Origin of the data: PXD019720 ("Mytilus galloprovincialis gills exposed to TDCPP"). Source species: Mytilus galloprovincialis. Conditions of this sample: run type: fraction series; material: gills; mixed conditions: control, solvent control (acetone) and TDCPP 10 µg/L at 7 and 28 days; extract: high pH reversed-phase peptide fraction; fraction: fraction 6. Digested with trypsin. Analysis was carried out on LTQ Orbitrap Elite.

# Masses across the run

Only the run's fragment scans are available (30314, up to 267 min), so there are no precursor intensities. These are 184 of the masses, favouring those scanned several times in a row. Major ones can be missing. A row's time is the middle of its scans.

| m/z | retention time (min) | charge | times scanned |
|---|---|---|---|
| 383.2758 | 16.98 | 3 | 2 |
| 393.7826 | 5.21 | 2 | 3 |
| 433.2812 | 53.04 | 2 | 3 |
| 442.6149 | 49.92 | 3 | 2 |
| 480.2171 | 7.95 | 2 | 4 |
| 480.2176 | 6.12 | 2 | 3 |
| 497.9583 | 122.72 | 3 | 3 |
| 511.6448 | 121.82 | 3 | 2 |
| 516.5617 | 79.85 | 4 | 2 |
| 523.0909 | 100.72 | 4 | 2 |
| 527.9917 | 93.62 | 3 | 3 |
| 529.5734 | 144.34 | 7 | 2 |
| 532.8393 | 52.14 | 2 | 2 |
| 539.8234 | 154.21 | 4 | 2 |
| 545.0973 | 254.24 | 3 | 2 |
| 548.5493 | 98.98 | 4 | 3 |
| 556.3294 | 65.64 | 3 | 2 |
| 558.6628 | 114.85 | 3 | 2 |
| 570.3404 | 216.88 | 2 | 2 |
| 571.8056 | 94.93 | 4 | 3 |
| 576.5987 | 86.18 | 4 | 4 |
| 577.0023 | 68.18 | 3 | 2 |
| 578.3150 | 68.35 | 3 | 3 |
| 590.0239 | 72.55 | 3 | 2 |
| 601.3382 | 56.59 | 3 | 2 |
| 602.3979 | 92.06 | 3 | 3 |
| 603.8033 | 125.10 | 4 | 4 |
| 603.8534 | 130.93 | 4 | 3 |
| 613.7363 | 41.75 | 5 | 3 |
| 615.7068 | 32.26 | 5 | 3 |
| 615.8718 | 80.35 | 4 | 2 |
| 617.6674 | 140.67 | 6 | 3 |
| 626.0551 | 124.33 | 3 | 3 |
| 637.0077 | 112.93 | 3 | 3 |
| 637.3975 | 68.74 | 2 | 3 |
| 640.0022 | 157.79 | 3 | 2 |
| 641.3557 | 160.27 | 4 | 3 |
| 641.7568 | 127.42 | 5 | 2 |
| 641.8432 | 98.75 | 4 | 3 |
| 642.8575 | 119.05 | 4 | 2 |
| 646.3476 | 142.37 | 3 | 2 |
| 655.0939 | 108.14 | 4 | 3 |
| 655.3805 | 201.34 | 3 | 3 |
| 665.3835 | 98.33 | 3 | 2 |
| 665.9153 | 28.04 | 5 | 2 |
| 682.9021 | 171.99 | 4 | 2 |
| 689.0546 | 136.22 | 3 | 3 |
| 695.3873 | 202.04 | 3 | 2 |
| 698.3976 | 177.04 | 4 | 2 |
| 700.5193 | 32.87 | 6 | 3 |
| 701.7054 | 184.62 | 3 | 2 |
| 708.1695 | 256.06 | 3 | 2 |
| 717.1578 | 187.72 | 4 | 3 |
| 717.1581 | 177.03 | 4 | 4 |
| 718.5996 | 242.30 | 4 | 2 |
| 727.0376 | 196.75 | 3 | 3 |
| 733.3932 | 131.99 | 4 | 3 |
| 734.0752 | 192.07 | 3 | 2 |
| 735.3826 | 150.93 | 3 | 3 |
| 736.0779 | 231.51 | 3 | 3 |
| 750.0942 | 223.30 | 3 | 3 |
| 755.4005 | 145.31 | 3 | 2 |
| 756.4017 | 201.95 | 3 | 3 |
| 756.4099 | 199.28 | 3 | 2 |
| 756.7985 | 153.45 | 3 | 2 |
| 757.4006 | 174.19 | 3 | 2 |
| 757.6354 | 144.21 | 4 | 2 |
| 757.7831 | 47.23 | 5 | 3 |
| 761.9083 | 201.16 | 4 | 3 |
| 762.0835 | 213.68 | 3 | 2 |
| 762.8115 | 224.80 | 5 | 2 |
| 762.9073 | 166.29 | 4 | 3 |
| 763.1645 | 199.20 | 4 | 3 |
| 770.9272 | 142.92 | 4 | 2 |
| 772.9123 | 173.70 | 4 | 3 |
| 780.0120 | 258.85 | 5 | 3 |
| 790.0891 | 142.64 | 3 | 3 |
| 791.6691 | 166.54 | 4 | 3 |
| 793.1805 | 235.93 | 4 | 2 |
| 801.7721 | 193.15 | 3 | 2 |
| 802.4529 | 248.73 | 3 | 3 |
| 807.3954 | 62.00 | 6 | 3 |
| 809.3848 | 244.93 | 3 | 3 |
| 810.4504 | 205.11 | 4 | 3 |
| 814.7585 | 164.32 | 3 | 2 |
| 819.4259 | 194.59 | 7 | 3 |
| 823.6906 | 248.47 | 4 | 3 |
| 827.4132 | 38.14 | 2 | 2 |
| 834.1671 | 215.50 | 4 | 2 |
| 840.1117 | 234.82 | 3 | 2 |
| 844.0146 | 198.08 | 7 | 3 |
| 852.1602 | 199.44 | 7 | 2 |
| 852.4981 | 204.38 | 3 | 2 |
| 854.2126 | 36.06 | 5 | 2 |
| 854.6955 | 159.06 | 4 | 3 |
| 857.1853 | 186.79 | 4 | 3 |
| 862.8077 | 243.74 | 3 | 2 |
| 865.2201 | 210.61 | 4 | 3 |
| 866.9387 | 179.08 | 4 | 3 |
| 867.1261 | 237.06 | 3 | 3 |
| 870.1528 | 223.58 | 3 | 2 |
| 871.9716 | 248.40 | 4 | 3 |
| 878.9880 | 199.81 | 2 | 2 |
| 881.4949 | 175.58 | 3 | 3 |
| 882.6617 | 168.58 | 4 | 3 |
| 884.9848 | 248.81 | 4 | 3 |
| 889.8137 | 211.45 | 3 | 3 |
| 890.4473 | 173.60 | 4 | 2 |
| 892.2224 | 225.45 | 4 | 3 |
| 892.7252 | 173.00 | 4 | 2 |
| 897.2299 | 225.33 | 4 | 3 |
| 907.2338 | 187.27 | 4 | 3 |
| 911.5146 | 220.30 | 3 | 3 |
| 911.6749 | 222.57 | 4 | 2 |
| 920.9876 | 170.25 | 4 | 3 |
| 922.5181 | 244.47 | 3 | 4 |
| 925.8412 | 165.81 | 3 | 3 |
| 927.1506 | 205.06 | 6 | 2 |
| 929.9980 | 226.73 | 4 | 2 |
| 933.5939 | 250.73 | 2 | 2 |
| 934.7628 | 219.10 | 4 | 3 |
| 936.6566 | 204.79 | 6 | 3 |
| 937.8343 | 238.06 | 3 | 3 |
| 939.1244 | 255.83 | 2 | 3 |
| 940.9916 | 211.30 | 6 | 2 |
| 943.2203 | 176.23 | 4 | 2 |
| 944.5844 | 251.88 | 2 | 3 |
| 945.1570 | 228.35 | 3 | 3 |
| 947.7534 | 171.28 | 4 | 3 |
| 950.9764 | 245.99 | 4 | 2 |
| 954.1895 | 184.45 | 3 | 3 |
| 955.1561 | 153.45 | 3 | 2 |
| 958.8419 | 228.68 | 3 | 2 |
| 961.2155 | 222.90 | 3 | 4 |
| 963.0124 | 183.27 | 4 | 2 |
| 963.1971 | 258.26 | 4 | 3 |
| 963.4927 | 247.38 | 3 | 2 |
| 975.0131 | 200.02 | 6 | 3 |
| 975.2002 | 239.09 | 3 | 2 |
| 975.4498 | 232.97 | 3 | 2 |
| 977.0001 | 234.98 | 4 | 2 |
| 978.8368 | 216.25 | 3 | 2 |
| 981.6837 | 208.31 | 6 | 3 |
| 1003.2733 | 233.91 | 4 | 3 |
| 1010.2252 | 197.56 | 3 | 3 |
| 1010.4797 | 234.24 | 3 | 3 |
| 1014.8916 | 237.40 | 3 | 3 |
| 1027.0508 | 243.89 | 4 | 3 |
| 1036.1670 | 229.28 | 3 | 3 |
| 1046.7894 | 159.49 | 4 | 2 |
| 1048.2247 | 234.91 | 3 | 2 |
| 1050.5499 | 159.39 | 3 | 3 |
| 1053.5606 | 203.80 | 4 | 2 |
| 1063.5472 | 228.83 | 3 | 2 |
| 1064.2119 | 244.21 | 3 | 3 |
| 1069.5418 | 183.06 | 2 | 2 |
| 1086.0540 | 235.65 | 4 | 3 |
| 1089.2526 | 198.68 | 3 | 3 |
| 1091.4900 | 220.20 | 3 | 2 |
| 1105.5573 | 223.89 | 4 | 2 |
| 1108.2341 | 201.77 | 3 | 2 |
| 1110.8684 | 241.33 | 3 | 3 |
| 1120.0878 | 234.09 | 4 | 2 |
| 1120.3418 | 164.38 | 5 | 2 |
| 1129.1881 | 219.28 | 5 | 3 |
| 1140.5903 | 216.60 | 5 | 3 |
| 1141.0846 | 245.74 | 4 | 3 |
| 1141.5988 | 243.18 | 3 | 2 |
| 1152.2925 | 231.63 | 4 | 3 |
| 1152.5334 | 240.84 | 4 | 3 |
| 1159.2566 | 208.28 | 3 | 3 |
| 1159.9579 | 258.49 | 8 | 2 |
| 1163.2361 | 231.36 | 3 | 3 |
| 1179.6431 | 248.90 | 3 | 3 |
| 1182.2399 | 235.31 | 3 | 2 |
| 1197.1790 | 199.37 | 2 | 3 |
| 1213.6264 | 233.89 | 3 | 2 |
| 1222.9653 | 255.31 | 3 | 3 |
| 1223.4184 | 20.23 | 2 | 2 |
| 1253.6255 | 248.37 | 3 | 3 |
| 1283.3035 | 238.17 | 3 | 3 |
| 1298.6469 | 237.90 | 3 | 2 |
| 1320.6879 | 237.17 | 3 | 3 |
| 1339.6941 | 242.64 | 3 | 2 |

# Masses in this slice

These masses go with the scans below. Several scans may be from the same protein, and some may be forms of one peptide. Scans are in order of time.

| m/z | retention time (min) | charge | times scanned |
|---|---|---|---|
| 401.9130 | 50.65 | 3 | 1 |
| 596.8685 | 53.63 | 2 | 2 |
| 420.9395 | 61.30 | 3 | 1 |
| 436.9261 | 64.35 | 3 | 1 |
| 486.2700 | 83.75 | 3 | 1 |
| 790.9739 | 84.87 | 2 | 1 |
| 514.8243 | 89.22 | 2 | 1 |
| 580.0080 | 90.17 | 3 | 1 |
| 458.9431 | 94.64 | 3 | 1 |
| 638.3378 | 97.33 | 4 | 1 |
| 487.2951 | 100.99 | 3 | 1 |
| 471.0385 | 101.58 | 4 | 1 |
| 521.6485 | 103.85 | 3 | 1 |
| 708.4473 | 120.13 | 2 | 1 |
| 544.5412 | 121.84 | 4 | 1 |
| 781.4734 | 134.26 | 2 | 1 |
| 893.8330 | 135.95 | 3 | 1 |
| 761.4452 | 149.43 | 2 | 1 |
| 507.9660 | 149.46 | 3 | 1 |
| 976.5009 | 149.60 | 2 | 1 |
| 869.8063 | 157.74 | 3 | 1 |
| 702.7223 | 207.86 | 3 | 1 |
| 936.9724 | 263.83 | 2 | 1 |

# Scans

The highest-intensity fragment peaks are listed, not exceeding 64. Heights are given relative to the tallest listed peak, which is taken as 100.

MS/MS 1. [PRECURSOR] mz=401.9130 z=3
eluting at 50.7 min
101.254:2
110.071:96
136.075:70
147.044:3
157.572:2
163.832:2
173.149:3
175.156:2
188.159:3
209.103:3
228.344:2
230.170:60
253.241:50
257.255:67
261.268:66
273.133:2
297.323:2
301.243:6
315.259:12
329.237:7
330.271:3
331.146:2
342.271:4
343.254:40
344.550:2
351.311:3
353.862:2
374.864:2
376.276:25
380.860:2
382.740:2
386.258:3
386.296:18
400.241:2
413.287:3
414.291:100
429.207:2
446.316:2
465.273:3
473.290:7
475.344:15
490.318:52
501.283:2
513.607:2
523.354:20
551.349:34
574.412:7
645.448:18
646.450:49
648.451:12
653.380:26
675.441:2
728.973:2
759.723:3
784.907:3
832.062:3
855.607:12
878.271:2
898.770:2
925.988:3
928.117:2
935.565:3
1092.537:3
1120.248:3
Ranked matches: no confident match

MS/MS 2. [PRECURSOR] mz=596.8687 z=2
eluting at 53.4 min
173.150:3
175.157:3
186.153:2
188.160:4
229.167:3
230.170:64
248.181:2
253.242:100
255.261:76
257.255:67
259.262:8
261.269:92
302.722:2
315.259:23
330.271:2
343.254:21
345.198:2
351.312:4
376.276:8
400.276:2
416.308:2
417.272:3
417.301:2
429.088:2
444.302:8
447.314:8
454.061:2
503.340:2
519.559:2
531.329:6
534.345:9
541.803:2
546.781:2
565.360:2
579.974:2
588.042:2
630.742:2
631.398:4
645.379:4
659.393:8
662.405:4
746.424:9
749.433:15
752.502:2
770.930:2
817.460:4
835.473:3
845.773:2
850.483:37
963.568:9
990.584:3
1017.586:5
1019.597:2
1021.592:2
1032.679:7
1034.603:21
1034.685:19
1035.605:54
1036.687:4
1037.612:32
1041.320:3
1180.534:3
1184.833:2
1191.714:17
Ranked matches:
* (tmt)-ITSQSAK(tmt) - high, 98%
From: Histone H2A (A0A166JUK2)
Fragment annotation: 230.170 -> intact tag; 315.259 -> a1; 343.254 -> b1; 376.276 -> y1; 416.308 -> a2; 444.302 -> b2; 447.314 -> y2; 503.340 -> a3; 531.329 -> b3; 534.345 -> y3; 631.398 -> a4; 645.379 -> y4-NH3; 659.393 -> b4; 662.405 -> y4; 746.424 -> b5; 749.433 -> y5; 817.460 -> b6; 850.483 -> y6

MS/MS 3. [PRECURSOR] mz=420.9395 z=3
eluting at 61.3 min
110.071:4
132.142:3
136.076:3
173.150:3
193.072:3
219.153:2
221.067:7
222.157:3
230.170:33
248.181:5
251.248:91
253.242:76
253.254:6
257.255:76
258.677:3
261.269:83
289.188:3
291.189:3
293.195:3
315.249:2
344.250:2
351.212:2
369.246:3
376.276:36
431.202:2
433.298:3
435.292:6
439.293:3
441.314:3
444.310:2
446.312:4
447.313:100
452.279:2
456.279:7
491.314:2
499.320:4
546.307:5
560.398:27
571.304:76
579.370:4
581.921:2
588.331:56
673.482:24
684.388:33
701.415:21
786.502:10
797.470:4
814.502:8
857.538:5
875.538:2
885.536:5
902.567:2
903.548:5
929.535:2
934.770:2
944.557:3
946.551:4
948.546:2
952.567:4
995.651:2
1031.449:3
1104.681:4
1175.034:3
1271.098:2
Ranked matches:
* (tmt)-RSDLIAK(tmt) - high, 99%
From: Template-activating factor I (MGAL_10B048940, A0A8B6HGW7)
Fragment annotation: 230.170 -> intact tag; 351.212 -> b4++; 376.276 -> y1; 447.313 -> y2; 456.279 -> b2-NH3; 560.398 -> y3; 571.304 -> b3-NH3; 588.331 -> b3; 673.482 -> y4; 684.388 -> b4-NH3; 701.415 -> b4; 786.502 -> a5; 797.470 -> b5-NH3; 814.502 -> b5; 857.538 -> y6-H2O; 875.538 -> y6; 885.536 -> b6

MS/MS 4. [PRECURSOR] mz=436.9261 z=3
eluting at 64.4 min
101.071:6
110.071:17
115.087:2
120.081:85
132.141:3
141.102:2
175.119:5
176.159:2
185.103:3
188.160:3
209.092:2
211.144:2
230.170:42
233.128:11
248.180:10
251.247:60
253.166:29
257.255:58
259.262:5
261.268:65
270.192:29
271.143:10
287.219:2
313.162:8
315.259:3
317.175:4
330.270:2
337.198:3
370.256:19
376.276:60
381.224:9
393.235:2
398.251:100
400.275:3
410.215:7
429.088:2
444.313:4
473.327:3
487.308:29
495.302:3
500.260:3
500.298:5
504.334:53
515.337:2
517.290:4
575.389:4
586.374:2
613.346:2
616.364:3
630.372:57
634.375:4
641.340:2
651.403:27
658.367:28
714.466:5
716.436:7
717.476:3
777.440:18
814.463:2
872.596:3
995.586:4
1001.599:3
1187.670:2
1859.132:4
Ranked matches:
* LRQPYFQK(tmt) - high, 99%
From: Template-activating factor I (MGAL_10B048940, A0A8B6HGW7)
Fragment annotation: 101.071 -> immonium Q; 120.081 -> immonium F; 230.170 -> intact tag; 253.166 -> b2-NH3; 270.192 -> b2; 370.256 -> a3; 376.276 -> y1; 381.224 -> b3-NH3; 398.251 -> b3; 487.308 -> y2-NH3; 495.302 -> b4; 504.334 -> y2; 630.372 -> a5; 634.375 -> y3-NH3; 641.340 -> b5-NH3; 651.403 -> y3; 658.367 -> b5; 814.463 -> y4

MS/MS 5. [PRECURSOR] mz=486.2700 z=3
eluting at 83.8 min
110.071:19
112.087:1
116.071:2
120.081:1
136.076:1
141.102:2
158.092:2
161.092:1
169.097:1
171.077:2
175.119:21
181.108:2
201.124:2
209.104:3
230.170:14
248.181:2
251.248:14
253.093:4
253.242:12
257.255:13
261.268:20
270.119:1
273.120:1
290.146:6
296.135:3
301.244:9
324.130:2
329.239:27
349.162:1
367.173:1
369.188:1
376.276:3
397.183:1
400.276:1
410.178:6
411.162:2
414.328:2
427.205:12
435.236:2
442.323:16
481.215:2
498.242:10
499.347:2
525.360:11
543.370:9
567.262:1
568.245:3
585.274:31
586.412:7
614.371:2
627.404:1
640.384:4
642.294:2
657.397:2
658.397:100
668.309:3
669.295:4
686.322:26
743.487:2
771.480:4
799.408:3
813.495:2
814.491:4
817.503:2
Ranked matches:
* (tmt)-VITDITSAHDR - high, 99%
From: Ras GTPase-activating-like protein IQGAP1 (MGAL_10B071058, A0A8B6EJ05)
Fragment annotation: 110.071 -> immonium H; 112.087 -> immonium R-NH3; 158.092 -> y1-NH3; 175.119 -> y1; 181.108 -> internal AH-CO; 209.104 -> internal AH; 230.170 -> intact tag; 253.093 -> internal HD; 273.120 -> y2-NH3; 290.146 -> y2; 296.135 -> internal SAH; 301.244 -> a1; 324.130 -> internal AHD; 329.239 -> b1; 397.183 -> internal TSAH; 410.178 -> y3-NH3; 411.162 -> internal SAHD; 414.328 -> a2; 427.205 -> y3; 442.323 -> b2; 481.215 -> y4-NH3; 498.242 -> y4; 525.360 -> b3-H2O; 543.370 -> b3; 567.262 -> y5-H2O; 568.245 -> y5-NH3; 585.274 -> y5; 640.384 -> b4-H2O; 658.397 -> b4; 668.309 -> y6-H2O; 669.295 -> y6-NH3; 686.322 -> y6; 743.487 -> a5; 771.480 -> b5; 799.408 -> y7

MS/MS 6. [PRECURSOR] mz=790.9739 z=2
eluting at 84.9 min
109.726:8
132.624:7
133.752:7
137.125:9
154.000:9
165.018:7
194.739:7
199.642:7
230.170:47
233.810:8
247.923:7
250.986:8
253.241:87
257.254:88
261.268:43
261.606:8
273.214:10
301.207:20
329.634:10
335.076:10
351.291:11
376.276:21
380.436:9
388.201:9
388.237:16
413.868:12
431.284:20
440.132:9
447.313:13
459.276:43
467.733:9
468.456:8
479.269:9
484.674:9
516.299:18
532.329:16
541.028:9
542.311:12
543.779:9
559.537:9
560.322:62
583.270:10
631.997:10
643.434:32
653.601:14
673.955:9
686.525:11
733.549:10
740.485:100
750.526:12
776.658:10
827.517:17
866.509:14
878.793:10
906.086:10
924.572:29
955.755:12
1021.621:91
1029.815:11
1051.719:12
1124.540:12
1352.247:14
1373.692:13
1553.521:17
Ranked matches:
* (tmt)-ASATPPSPPVAK(tmt) - high, 99%
From: Histone H2A (A0A166JUK2)
Fragment annotation: 230.170 -> intact tag; 273.214 -> a1; 301.207 -> b1; 376.276 -> y1; 388.237 -> b2; 431.284 -> a3; 447.313 -> y2; 459.276 -> b3; 532.329 -> a4; 542.311 -> b4-H2O; 560.322 -> b4; 643.434 -> y4; 740.485 -> y5; 827.517 -> y6; 924.572 -> y7; 1021.621 -> y8

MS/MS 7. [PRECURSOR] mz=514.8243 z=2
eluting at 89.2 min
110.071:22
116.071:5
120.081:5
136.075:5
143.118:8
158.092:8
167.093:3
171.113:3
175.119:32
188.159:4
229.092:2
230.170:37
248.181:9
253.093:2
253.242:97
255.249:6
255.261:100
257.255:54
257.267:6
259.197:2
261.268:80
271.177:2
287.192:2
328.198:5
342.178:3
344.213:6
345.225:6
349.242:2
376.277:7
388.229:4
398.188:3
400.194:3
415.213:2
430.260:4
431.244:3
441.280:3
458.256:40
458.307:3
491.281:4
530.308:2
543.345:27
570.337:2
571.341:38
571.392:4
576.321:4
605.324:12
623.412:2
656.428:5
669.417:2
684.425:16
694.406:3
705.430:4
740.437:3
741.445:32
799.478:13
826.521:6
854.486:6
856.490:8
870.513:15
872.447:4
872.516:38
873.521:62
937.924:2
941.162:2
Ranked matches:
* (tmt)-GGNLIGIR - fairly high, 95%
From: EF-hand domain-containing protein (MGAL_10B035961, A0A8B6CRE6)
Fragment annotation: 158.092 -> y1-NH3; 175.119 -> y1; 230.170 -> intact tag; 259.197 -> a1; 271.177 -> y2-NH3; 287.192 -> b1; 328.198 -> y3-NH3; 344.213 -> b2; 345.225 -> y3; 430.260 -> a3; 441.280 -> y4-NH3; 458.256 -> b3; 458.307 -> y4; 543.345 -> a4; 571.341 -> b4; 571.392 -> y5; 656.428 -> a5; 684.425 -> b5; 741.445 -> b6

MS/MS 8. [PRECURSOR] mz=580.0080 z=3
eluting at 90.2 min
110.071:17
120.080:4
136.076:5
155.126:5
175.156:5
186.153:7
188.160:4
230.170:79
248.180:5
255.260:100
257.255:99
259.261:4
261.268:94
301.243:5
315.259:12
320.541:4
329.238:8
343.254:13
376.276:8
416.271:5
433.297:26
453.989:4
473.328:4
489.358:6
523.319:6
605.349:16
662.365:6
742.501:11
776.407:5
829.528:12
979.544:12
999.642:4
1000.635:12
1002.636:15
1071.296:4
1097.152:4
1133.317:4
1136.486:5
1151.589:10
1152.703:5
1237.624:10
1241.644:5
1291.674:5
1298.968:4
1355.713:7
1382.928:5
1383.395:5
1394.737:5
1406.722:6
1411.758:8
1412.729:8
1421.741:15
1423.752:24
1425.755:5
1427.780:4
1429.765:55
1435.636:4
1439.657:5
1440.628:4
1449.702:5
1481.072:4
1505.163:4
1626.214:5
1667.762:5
Ranked matches:
* (tmt)-IFDK(tmt)NNDGK(tmt) - fairly high, 85%
From: EF-hand domain-containing protein (MGAL_10B016975, A0A8B6EFT4)
Fragment annotation: 120.080 -> immonium F; 230.170 -> intact tag; 315.259 -> a1; 343.254 -> b1; 376.276 -> y1; 416.271 -> y2-NH3; 433.297 -> y2; 605.349 -> b3; 662.365 -> y4; 776.407 -> y5

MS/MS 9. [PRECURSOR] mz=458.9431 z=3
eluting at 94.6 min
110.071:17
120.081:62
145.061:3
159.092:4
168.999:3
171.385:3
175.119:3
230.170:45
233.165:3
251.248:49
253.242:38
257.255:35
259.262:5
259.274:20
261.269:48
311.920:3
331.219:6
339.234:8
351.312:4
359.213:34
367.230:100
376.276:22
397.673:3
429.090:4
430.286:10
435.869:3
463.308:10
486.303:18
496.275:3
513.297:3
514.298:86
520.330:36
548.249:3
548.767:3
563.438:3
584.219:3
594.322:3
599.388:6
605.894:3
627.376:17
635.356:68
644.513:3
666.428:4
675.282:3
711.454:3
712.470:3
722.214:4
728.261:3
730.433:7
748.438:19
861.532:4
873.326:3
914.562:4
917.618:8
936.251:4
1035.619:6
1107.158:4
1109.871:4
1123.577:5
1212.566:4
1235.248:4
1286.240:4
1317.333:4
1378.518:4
Ranked matches:
* (tmt)-HLFISGDK(tmt) - very low, 30%
From: Uncharacterized protein (MGAL_10B007715, A0A8B6HLJ3), if the peptide is right
Fragment annotation: 110.071 -> immonium H; 120.081 -> immonium F; 230.170 -> intact tag; 339.234 -> a1; 367.230 -> b1; 376.276 -> y1; 599.388 -> a3; 627.376 -> b3; 635.356 -> y4; 730.433 -> y5-H2O; 748.438 -> y5

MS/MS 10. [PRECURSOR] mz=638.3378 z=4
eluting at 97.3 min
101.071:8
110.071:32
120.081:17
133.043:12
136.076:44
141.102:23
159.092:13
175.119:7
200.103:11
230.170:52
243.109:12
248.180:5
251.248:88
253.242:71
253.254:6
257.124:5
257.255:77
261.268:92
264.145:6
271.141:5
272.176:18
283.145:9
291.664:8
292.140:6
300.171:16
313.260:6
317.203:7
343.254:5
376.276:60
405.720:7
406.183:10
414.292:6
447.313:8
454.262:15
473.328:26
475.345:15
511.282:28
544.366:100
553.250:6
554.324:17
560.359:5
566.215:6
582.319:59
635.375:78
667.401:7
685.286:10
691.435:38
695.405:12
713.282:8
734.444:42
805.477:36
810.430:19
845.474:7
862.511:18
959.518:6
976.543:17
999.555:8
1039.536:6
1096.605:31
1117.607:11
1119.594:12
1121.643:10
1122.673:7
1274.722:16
Ranked matches:
* (tmt)-SHGALDTAGAAIC(cam)PGHNFPAK(tmt) - high, 99%
From: Histone H2A (A0A166JUK2)
Fragment annotation: 110.071 -> immonium H; 120.081 -> immonium F; 133.043 -> immonium C(cam); 200.103 -> internal AGA; 230.170 -> intact tag; 271.141 -> internal AGAA; 291.664 -> b4++; 292.140 -> internal PGH; 317.203 -> b1; 376.276 -> y1; 405.720 -> b6++; 406.183 -> internal PGHN; 447.313 -> y2; 454.262 -> b2; 511.282 -> b3; 544.366 -> y3; 553.250 -> internal PGHNF; 554.324 -> a4; 582.319 -> b4; 691.435 -> y4; 695.405 -> b5; 805.477 -> y5; 810.430 -> b6; 999.555 -> y7; 1039.536 -> b9; 1096.605 -> y8

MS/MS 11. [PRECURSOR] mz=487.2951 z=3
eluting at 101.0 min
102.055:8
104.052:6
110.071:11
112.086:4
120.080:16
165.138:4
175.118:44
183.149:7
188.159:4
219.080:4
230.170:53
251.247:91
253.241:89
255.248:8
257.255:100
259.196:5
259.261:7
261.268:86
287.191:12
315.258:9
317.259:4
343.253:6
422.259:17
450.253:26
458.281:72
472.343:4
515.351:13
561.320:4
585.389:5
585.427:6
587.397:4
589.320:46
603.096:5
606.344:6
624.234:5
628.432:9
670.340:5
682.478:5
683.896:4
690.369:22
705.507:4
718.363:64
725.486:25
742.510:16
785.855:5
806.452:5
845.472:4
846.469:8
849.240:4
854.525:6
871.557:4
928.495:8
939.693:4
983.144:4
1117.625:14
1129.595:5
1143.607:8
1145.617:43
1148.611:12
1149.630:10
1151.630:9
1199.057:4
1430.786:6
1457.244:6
Ranked matches:
* (tmt)-IDMEPLK(tmt)R - high, 99%
From: Selenoprotein F/M domain-containing protein (MGAL_10B046878, A0A8B6G4G0)
Fragment annotation: 102.055 -> immonium E; 104.052 -> immonium M; 112.086 -> immonium R-NH3; 175.118 -> y1; 230.170 -> intact tag; 315.258 -> a1; 343.253 -> b1; 458.281 -> b2; 515.351 -> y2-NH3; 561.320 -> a3; 589.320 -> b3; 628.432 -> y3-NH3; 690.369 -> a4; 718.363 -> b4; 725.486 -> y4-NH3; 742.510 -> y4; 854.525 -> y5-NH3; 871.557 -> y5; 928.495 -> b6; 1117.625 -> y7

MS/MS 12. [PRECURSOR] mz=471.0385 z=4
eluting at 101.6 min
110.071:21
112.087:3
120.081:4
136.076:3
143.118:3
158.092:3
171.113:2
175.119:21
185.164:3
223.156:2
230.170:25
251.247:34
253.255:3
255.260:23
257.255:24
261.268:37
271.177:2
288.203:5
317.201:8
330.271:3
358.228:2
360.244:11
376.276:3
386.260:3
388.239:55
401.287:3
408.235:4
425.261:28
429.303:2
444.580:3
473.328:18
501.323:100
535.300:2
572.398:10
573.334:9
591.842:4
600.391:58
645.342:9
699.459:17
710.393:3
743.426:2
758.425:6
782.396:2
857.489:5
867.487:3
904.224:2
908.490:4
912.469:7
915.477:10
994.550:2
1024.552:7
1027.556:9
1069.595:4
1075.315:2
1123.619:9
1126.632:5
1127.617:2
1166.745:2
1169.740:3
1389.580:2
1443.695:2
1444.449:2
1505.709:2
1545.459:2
Ranked matches:
* (tmt)-SALVVIGDK(tmt)DHLR - high, 99%
From: Disease resistance R13L4/SHOC-2-like LRR domain-containing protein (MGAL_10B091542, A0A8B6EQJ3)
Fragment annotation: 110.071 -> immonium H; 112.087 -> immonium R-NH3; 143.118 -> internal IG-CO; 158.092 -> y1-NH3; 171.113 -> internal IG; 175.119 -> y1; 230.170 -> intact tag; 271.177 -> y2-NH3; 288.203 -> y2; 317.201 -> b1; 360.244 -> a2; 388.239 -> b2; 408.235 -> y3-NH3; 425.261 -> y3; 473.328 -> a3; 501.323 -> b3; 535.300 -> y7++; 572.398 -> a4; 591.842 -> y8++; 600.391 -> b4; 645.342 -> internal GDK(tmt)D; 699.459 -> b5; 1069.595 -> y7

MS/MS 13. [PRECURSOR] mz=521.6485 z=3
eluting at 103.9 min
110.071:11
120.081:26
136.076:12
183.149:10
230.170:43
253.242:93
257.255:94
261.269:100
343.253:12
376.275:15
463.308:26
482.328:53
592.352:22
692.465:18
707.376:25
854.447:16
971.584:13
Ranked matches:
* (tmt)-IRPLFDESK(tmt) - high, 99%
From: Heat shock 70 kDa protein (MGAL_10B041699, A0A8B6CZ82)
Fragment annotation: 120.081 -> immonium F; 230.170 -> intact tag; 343.253 -> b1; 376.275 -> y1; 463.308 -> y2; 482.328 -> b2-NH3; 592.352 -> y3; 692.465 -> b4-NH3; 707.376 -> y4; 854.447 -> y5; 971.584 -> b6

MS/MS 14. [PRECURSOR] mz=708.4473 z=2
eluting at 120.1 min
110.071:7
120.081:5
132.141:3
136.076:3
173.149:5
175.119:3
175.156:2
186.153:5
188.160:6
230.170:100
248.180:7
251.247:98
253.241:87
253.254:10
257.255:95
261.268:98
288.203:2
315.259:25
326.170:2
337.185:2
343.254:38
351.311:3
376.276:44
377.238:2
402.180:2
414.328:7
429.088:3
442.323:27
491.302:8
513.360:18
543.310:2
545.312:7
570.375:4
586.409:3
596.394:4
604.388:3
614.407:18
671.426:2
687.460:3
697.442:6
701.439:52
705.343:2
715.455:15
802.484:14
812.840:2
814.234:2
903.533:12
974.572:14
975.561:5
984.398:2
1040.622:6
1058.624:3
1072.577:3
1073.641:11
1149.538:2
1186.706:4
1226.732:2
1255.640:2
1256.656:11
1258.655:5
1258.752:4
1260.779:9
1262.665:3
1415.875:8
Ranked matches:
* (tmt)-LVATTPLDK(tmt) - high, 99%
From: non-specific serine/threonine protein kinase (MGAL_10B021669, A0A8B6DGB1)
Fragment annotation: 230.170 -> intact tag; 315.259 -> a1; 326.170 -> internal PLD; 343.254 -> b1; 376.276 -> y1; 414.328 -> a2; 442.323 -> b2; 491.302 -> y2; 513.360 -> b3; 586.409 -> a4; 596.394 -> b4-H2O; 604.388 -> y3; 614.407 -> b4; 687.460 -> a5; 697.442 -> b5-H2O; 701.439 -> y4; 715.455 -> b5; 802.484 -> y5; 903.533 -> y6; 974.572 -> y7; 1040.622 -> b8; 1073.641 -> y8

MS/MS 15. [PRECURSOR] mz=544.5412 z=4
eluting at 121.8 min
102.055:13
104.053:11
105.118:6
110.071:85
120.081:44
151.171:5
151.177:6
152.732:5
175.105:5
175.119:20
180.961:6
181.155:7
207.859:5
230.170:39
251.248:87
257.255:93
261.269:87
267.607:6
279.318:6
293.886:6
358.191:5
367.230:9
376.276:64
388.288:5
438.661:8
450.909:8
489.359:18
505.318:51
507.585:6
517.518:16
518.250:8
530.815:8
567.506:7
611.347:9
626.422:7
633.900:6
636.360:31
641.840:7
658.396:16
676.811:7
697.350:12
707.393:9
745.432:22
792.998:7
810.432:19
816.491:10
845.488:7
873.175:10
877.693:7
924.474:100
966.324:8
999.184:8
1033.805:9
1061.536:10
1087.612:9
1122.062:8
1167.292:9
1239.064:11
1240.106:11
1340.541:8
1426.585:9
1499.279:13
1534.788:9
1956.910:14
Ranked matches:
* (tmt)-HTDNINHFFIAMEK(tmt) - high, 99%
From: Ras GTPase-activating-like protein IQGAP1 (MGAL_10B071058, A0A8B6EJ05)
Fragment annotation: 102.055 -> immonium E; 104.053 -> immonium M; 110.071 -> immonium H; 120.081 -> immonium F; 230.170 -> intact tag; 367.230 -> b1; 376.276 -> y1; 505.318 -> y2; 636.360 -> y3; 697.350 -> b4; 707.393 -> y4; 810.432 -> b5; 924.474 -> b6; 1061.536 -> b7

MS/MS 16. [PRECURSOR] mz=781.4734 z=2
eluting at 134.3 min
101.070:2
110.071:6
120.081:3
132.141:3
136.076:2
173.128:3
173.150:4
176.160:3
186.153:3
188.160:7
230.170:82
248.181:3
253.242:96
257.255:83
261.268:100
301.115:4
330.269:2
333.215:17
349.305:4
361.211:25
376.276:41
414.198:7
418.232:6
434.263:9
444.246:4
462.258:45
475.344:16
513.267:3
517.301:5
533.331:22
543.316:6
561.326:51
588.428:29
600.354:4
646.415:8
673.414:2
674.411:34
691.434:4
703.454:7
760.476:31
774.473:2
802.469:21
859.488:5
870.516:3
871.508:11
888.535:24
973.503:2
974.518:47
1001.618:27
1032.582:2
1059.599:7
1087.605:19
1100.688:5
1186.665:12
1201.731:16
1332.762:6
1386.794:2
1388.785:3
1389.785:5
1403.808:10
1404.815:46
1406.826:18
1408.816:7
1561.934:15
Ranked matches:
* (tmt)-MTVIQGDLVK(tmt) - high, 99%
From: Histone H2A (A0A166JUK2)
Fragment annotation: 101.070 -> immonium Q; 230.170 -> intact tag; 301.115 -> internal QGD; 333.215 -> a1; 361.211 -> b1; 376.276 -> y1; 414.198 -> internal IQGD; 434.263 -> a2; 444.246 -> b2-H2O; 462.258 -> b2; 475.344 -> y2; 533.331 -> a3; 543.316 -> b3-H2O; 561.326 -> b3; 588.428 -> y3; 646.415 -> a4; 674.411 -> b4; 703.454 -> y4; 760.476 -> y5; 774.473 -> a5; 802.469 -> b5; 859.488 -> b6; 870.516 -> y6-H2O; 871.508 -> y6-NH3; 888.535 -> y6; 974.518 -> b7; 1001.618 -> y7; 1087.605 -> b8; 1100.688 -> y8; 1186.665 -> b9; 1201.731 -> y9; 1561.934 -> precursor

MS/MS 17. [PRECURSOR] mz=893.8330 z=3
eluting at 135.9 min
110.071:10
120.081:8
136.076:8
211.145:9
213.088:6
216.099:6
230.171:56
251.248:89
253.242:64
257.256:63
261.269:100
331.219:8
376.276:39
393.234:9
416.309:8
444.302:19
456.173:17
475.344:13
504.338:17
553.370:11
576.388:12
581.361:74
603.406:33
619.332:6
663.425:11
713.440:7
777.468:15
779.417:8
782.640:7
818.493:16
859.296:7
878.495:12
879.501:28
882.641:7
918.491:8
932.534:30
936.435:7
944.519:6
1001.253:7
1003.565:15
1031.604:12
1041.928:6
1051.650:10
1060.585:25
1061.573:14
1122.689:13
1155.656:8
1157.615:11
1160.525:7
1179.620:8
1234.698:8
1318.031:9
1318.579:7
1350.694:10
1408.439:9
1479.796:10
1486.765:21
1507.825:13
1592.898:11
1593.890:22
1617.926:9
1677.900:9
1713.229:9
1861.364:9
Ranked matches:
* (tmt)-TIHPLFLAAPDNEVNSQVQK(tmt) - high, 99%
From: Kinesin motor domain-containing protein (MGAL_10B007599, A0A8B6G546)
Fragment annotation: 110.071 -> immonium H; 120.081 -> immonium F; 230.171 -> intact tag; 331.219 -> b1; 376.276 -> y1; 416.309 -> a2; 444.302 -> b2; 456.173 -> internal PDNE; 504.338 -> y2; 553.370 -> a3; 581.361 -> b3; 603.406 -> y3; 779.417 -> y12++; 818.493 -> y5; 932.534 -> y6; 1031.604 -> y7; 1051.650 -> b7; 1122.689 -> b8; 1486.765 -> y11

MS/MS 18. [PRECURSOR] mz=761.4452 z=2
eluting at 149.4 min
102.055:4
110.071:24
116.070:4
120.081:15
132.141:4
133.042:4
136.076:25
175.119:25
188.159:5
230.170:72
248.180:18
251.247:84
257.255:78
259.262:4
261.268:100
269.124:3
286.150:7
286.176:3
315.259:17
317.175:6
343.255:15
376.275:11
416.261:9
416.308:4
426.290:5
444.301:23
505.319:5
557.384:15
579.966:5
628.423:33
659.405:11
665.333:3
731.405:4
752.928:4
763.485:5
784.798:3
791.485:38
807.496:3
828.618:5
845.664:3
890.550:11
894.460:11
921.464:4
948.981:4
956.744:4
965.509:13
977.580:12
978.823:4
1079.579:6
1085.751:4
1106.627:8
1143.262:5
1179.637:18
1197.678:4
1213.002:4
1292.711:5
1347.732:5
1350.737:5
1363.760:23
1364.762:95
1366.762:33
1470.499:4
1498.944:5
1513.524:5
Ranked matches:
* (tmt)-LTIAYVSELQR - high, 99%
From: VWFA domain-containing protein (MGAL_10B018317, A0A8B6DFP5)
Fragment annotation: 102.055 -> immonium E; 136.076 -> immonium Y; 175.119 -> y1; 230.170 -> intact tag; 286.150 -> y2-NH3; 286.176 -> internal TIA; 315.259 -> a1; 343.255 -> b1; 416.261 -> y3; 416.308 -> a2; 426.290 -> b2-H2O; 444.301 -> b2; 557.384 -> b3; 628.423 -> b4; 731.405 -> y6; 752.928 -> precursor-NH3++; 763.485 -> a5; 791.485 -> b5; 890.550 -> b6; 894.460 -> y7; 965.509 -> y8; 977.580 -> b7; 1106.627 -> b8; 1179.637 -> y10

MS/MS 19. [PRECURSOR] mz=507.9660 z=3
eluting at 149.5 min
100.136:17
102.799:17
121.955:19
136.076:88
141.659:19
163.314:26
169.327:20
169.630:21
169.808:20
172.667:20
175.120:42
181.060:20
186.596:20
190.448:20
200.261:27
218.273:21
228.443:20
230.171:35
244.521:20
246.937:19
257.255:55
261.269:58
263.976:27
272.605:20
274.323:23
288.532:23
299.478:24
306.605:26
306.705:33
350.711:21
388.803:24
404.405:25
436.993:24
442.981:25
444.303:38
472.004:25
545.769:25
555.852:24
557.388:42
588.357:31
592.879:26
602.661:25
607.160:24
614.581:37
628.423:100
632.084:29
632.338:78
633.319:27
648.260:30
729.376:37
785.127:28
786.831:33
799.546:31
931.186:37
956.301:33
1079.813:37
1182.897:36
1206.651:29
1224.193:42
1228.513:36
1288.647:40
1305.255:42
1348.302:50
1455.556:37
The same neutral mass as scan 18, in a different charge state and at about the same time. Recurring here: that scan's b2, b3, b4 and y1.
Ranked matches:
* (tmt)-LTIAYVSELQR - fairly high, 95%
From: VWFA domain-containing protein (MGAL_10B018317, A0A8B6DFP5)
Fragment annotation: 136.076 -> immonium Y; 175.120 -> y1; 230.171 -> intact tag; 444.303 -> b2; 557.388 -> b3; 628.423 -> b4; 632.338 -> y5

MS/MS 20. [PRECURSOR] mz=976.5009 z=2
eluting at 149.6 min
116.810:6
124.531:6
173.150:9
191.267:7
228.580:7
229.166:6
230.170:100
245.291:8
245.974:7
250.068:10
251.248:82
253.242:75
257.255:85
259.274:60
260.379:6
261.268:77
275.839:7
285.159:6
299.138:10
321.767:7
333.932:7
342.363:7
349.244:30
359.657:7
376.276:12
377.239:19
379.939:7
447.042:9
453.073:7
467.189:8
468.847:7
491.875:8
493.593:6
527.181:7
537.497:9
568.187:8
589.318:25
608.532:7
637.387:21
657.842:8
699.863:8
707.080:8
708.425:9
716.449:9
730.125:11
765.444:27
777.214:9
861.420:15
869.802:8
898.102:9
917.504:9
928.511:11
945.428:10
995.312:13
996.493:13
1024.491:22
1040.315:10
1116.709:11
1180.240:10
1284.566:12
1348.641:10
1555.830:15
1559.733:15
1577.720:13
Ranked matches:
* (tmt)-FPDGSQYYGAFNK(tmt) - high, 99%
From: MORN repeat-containing protein 4 (MGAL_10B035086, A0A8B6GRF6)
Fragment annotation: 230.170 -> intact tag; 349.244 -> a1; 376.276 -> y1; 377.239 -> b1; 589.318 -> b3; 637.387 -> y3; 708.425 -> y4; 765.444 -> y5; 928.511 -> y6; 996.493 -> a7; 1024.491 -> b7

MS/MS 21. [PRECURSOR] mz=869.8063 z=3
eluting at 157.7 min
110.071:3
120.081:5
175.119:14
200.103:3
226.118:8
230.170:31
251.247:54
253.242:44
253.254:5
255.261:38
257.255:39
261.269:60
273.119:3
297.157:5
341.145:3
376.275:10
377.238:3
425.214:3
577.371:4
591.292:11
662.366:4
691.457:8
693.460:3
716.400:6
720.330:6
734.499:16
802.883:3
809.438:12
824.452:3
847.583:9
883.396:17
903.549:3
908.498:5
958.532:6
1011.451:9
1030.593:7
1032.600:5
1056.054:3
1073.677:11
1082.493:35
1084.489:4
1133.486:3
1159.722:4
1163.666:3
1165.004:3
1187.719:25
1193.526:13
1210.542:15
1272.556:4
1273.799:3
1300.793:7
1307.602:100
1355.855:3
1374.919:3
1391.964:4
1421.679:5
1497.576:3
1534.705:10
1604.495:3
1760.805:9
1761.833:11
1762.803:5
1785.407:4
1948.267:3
Ranked matches:
* (tmt)-FK(tmt)LPENLPQAQYEGMLDR - high, 99%
From: PH domain-containing protein (MGAL_10B043892, A0A8B6EVN7)
Fragment annotation: 120.081 -> immonium F; 175.119 -> y1; 200.103 -> internal QA; 226.118 -> internal PQ; 230.170 -> intact tag; 273.119 -> y2-NH3; 297.157 -> internal PQA; 341.145 -> internal PEN; 377.238 -> b1; 425.214 -> internal PQAQ; 591.292 -> y5; 720.330 -> y6; 734.499 -> b2; 847.583 -> b3; 883.396 -> y7; 1011.451 -> y8; 1073.677 -> b5; 1082.493 -> y9; 1159.722 -> a6; 1187.719 -> b6; 1193.526 -> y10-NH3; 1210.542 -> y10; 1300.793 -> b7; 1307.602 -> y11; 1534.705 -> y13; 1760.805 -> y15
Probable second peptide in the scan: (tmt)-GMALNLERDNVGVVVFGNDK(tmt)/3 at m/z 869.14, with 376.275 -> y1; 662.366 -> y4; 809.438 -> y5; 908.498 -> y6; 1163.666 -> y9

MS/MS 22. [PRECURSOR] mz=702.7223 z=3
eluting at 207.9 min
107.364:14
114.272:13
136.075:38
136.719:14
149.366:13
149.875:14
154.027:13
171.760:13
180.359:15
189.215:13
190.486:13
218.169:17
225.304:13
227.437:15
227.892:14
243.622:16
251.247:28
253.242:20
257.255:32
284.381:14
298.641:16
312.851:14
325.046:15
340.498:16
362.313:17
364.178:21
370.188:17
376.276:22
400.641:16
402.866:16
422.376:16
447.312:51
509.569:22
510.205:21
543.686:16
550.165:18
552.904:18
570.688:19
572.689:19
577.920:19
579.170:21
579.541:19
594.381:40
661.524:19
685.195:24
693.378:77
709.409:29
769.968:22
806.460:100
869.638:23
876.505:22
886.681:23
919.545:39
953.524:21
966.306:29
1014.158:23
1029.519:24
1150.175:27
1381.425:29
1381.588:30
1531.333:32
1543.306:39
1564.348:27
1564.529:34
Ranked matches:
* (tmt)-TTGFGLIYDSLDFAK(tmt) - high, 99%
From: Small ribosomal subunit protein eS24 (MGAL_10B046296, A0A8B6BL09)
Fragment annotation: 136.075 -> immonium Y; 376.276 -> y1; 447.312 -> y2; 594.381 -> y3; 693.378 -> b5; 709.409 -> y4; 806.460 -> b6; 919.545 -> b7

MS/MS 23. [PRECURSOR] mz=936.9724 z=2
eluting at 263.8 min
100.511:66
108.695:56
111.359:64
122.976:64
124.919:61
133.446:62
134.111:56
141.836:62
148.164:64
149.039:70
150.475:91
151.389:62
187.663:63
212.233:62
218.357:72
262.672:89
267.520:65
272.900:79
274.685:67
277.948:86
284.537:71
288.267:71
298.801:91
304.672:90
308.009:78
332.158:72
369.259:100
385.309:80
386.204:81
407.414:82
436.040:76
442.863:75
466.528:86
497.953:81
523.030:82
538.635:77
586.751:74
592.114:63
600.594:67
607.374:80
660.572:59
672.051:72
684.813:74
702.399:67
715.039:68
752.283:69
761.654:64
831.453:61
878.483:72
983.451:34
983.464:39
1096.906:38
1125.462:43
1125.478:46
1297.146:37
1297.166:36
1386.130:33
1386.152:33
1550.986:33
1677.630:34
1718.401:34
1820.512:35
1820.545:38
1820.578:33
Ranked matches: no peptide assigned

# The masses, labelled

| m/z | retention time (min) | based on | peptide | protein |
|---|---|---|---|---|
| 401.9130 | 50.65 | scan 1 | not assigned | - |
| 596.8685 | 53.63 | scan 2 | (tmt)-ITSQSAK(tmt) | Histone H2A (A0A166JUK2) |
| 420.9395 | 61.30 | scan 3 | (tmt)-RSDLIAK(tmt) | Template-activating factor I (A0A8B6HGW7) |
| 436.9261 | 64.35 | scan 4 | LRQPYFQK(tmt) | Template-activating factor I (A0A8B6HGW7) |
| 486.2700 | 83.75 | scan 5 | (tmt)-VITDITSAHDR | Ras GTPase-activating-like protein IQGAP1 (A0A8B6EJ05) |
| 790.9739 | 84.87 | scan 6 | (tmt)-ASATPPSPPVAK(tmt) | Histone H2A (A0A166JUK2) |
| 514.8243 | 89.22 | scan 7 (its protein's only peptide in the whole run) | (tmt)-GGNLIGIR | EF-hand domain-containing protein (A0A8B6CRE6) (rests on one peptide) |
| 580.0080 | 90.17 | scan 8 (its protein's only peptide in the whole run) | (tmt)-IFDK(tmt)NNDGK(tmt) | EF-hand domain-containing protein (A0A8B6EFT4) (rests on one peptide) |
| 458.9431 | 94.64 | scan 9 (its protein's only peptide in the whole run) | (tmt)-HLFISGDK(tmt) (only a guess) | Uncharacterized protein (A0A8B6HLJ3), if the peptide is right (rests on one peptide) |
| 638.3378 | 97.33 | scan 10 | (tmt)-SHGALDTAGAAIC(cam)PGHNFPAK(tmt) | Histone H2A (A0A166JUK2) |
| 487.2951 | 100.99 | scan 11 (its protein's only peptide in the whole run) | (tmt)-IDMEPLK(tmt)R | Selenoprotein F/M domain-containing protein (A0A8B6G4G0) (rests on one peptide) |
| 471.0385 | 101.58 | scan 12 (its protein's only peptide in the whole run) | (tmt)-SALVVIGDK(tmt)DHLR | Disease resistance R13L4/SHOC-2-like LRR domain-containing protein (A0A8B6EQJ3) (rests on one peptide) |
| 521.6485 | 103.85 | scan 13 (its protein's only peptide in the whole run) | (tmt)-IRPLFDESK(tmt) | Heat shock 70 kDa protein (A0A8B6CZ82) (rests on one peptide) |
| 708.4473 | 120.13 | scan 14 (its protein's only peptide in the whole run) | (tmt)-LVATTPLDK(tmt) | non-specific serine/threonine protein kinase (A0A8B6DGB1) (rests on one peptide) |
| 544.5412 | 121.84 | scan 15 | (tmt)-HTDNINHFFIAMEK(tmt) | Ras GTPase-activating-like protein IQGAP1 (A0A8B6EJ05) |
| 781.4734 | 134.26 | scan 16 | (tmt)-MTVIQGDLVK(tmt) | Histone H2A (A0A166JUK2) |
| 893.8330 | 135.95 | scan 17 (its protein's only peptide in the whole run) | (tmt)-TIHPLFLAAPDNEVNSQVQK(tmt) | Kinesin motor domain-containing protein (A0A8B6G546) (rests on one peptide) |
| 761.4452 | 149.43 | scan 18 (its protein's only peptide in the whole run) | (tmt)-LTIAYVSELQR | VWFA domain-containing protein (A0A8B6DFP5) (rests on one peptide) |
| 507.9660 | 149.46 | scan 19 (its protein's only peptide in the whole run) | (tmt)-LTIAYVSELQR | VWFA domain-containing protein (A0A8B6DFP5) (rests on one peptide) |
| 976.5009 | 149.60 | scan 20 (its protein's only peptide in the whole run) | (tmt)-FPDGSQYYGAFNK(tmt) | MORN repeat-containing protein 4 (A0A8B6GRF6) (rests on one peptide) |
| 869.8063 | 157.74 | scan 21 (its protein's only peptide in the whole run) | (tmt)-FK(tmt)LPENLPQAQYEGMLDR | PH domain-containing protein (A0A8B6EVN7) (rests on one peptide) |
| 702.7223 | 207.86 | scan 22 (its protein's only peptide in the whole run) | (tmt)-TTGFGLIYDSLDFAK(tmt) | Small ribosomal subunit protein eS24 (A0A8B6BL09) (rests on one peptide) |
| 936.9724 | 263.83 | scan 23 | not assigned | - |

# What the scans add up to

- Scans 2, 6, 10 and 16: 4 peptides of Histone H2A (A0A166JUK2). These scans cover residues 11-17, 142-153, 198-207 and 249-269 of its 369 residues.
- Scans 3 and 4: 2 peptides of Template-activating factor I (MGAL_10B048940, A0A8B6HGW7). These scans cover residues 85-99 of its 292 residues.
- Scans 5 and 15: 2 peptides of Ras GTPase-activating-like protein IQGAP1 (MGAL_10B071058, A0A8B6EJ05). These scans cover residues 113-126 and 735-745 of its 1665 residues.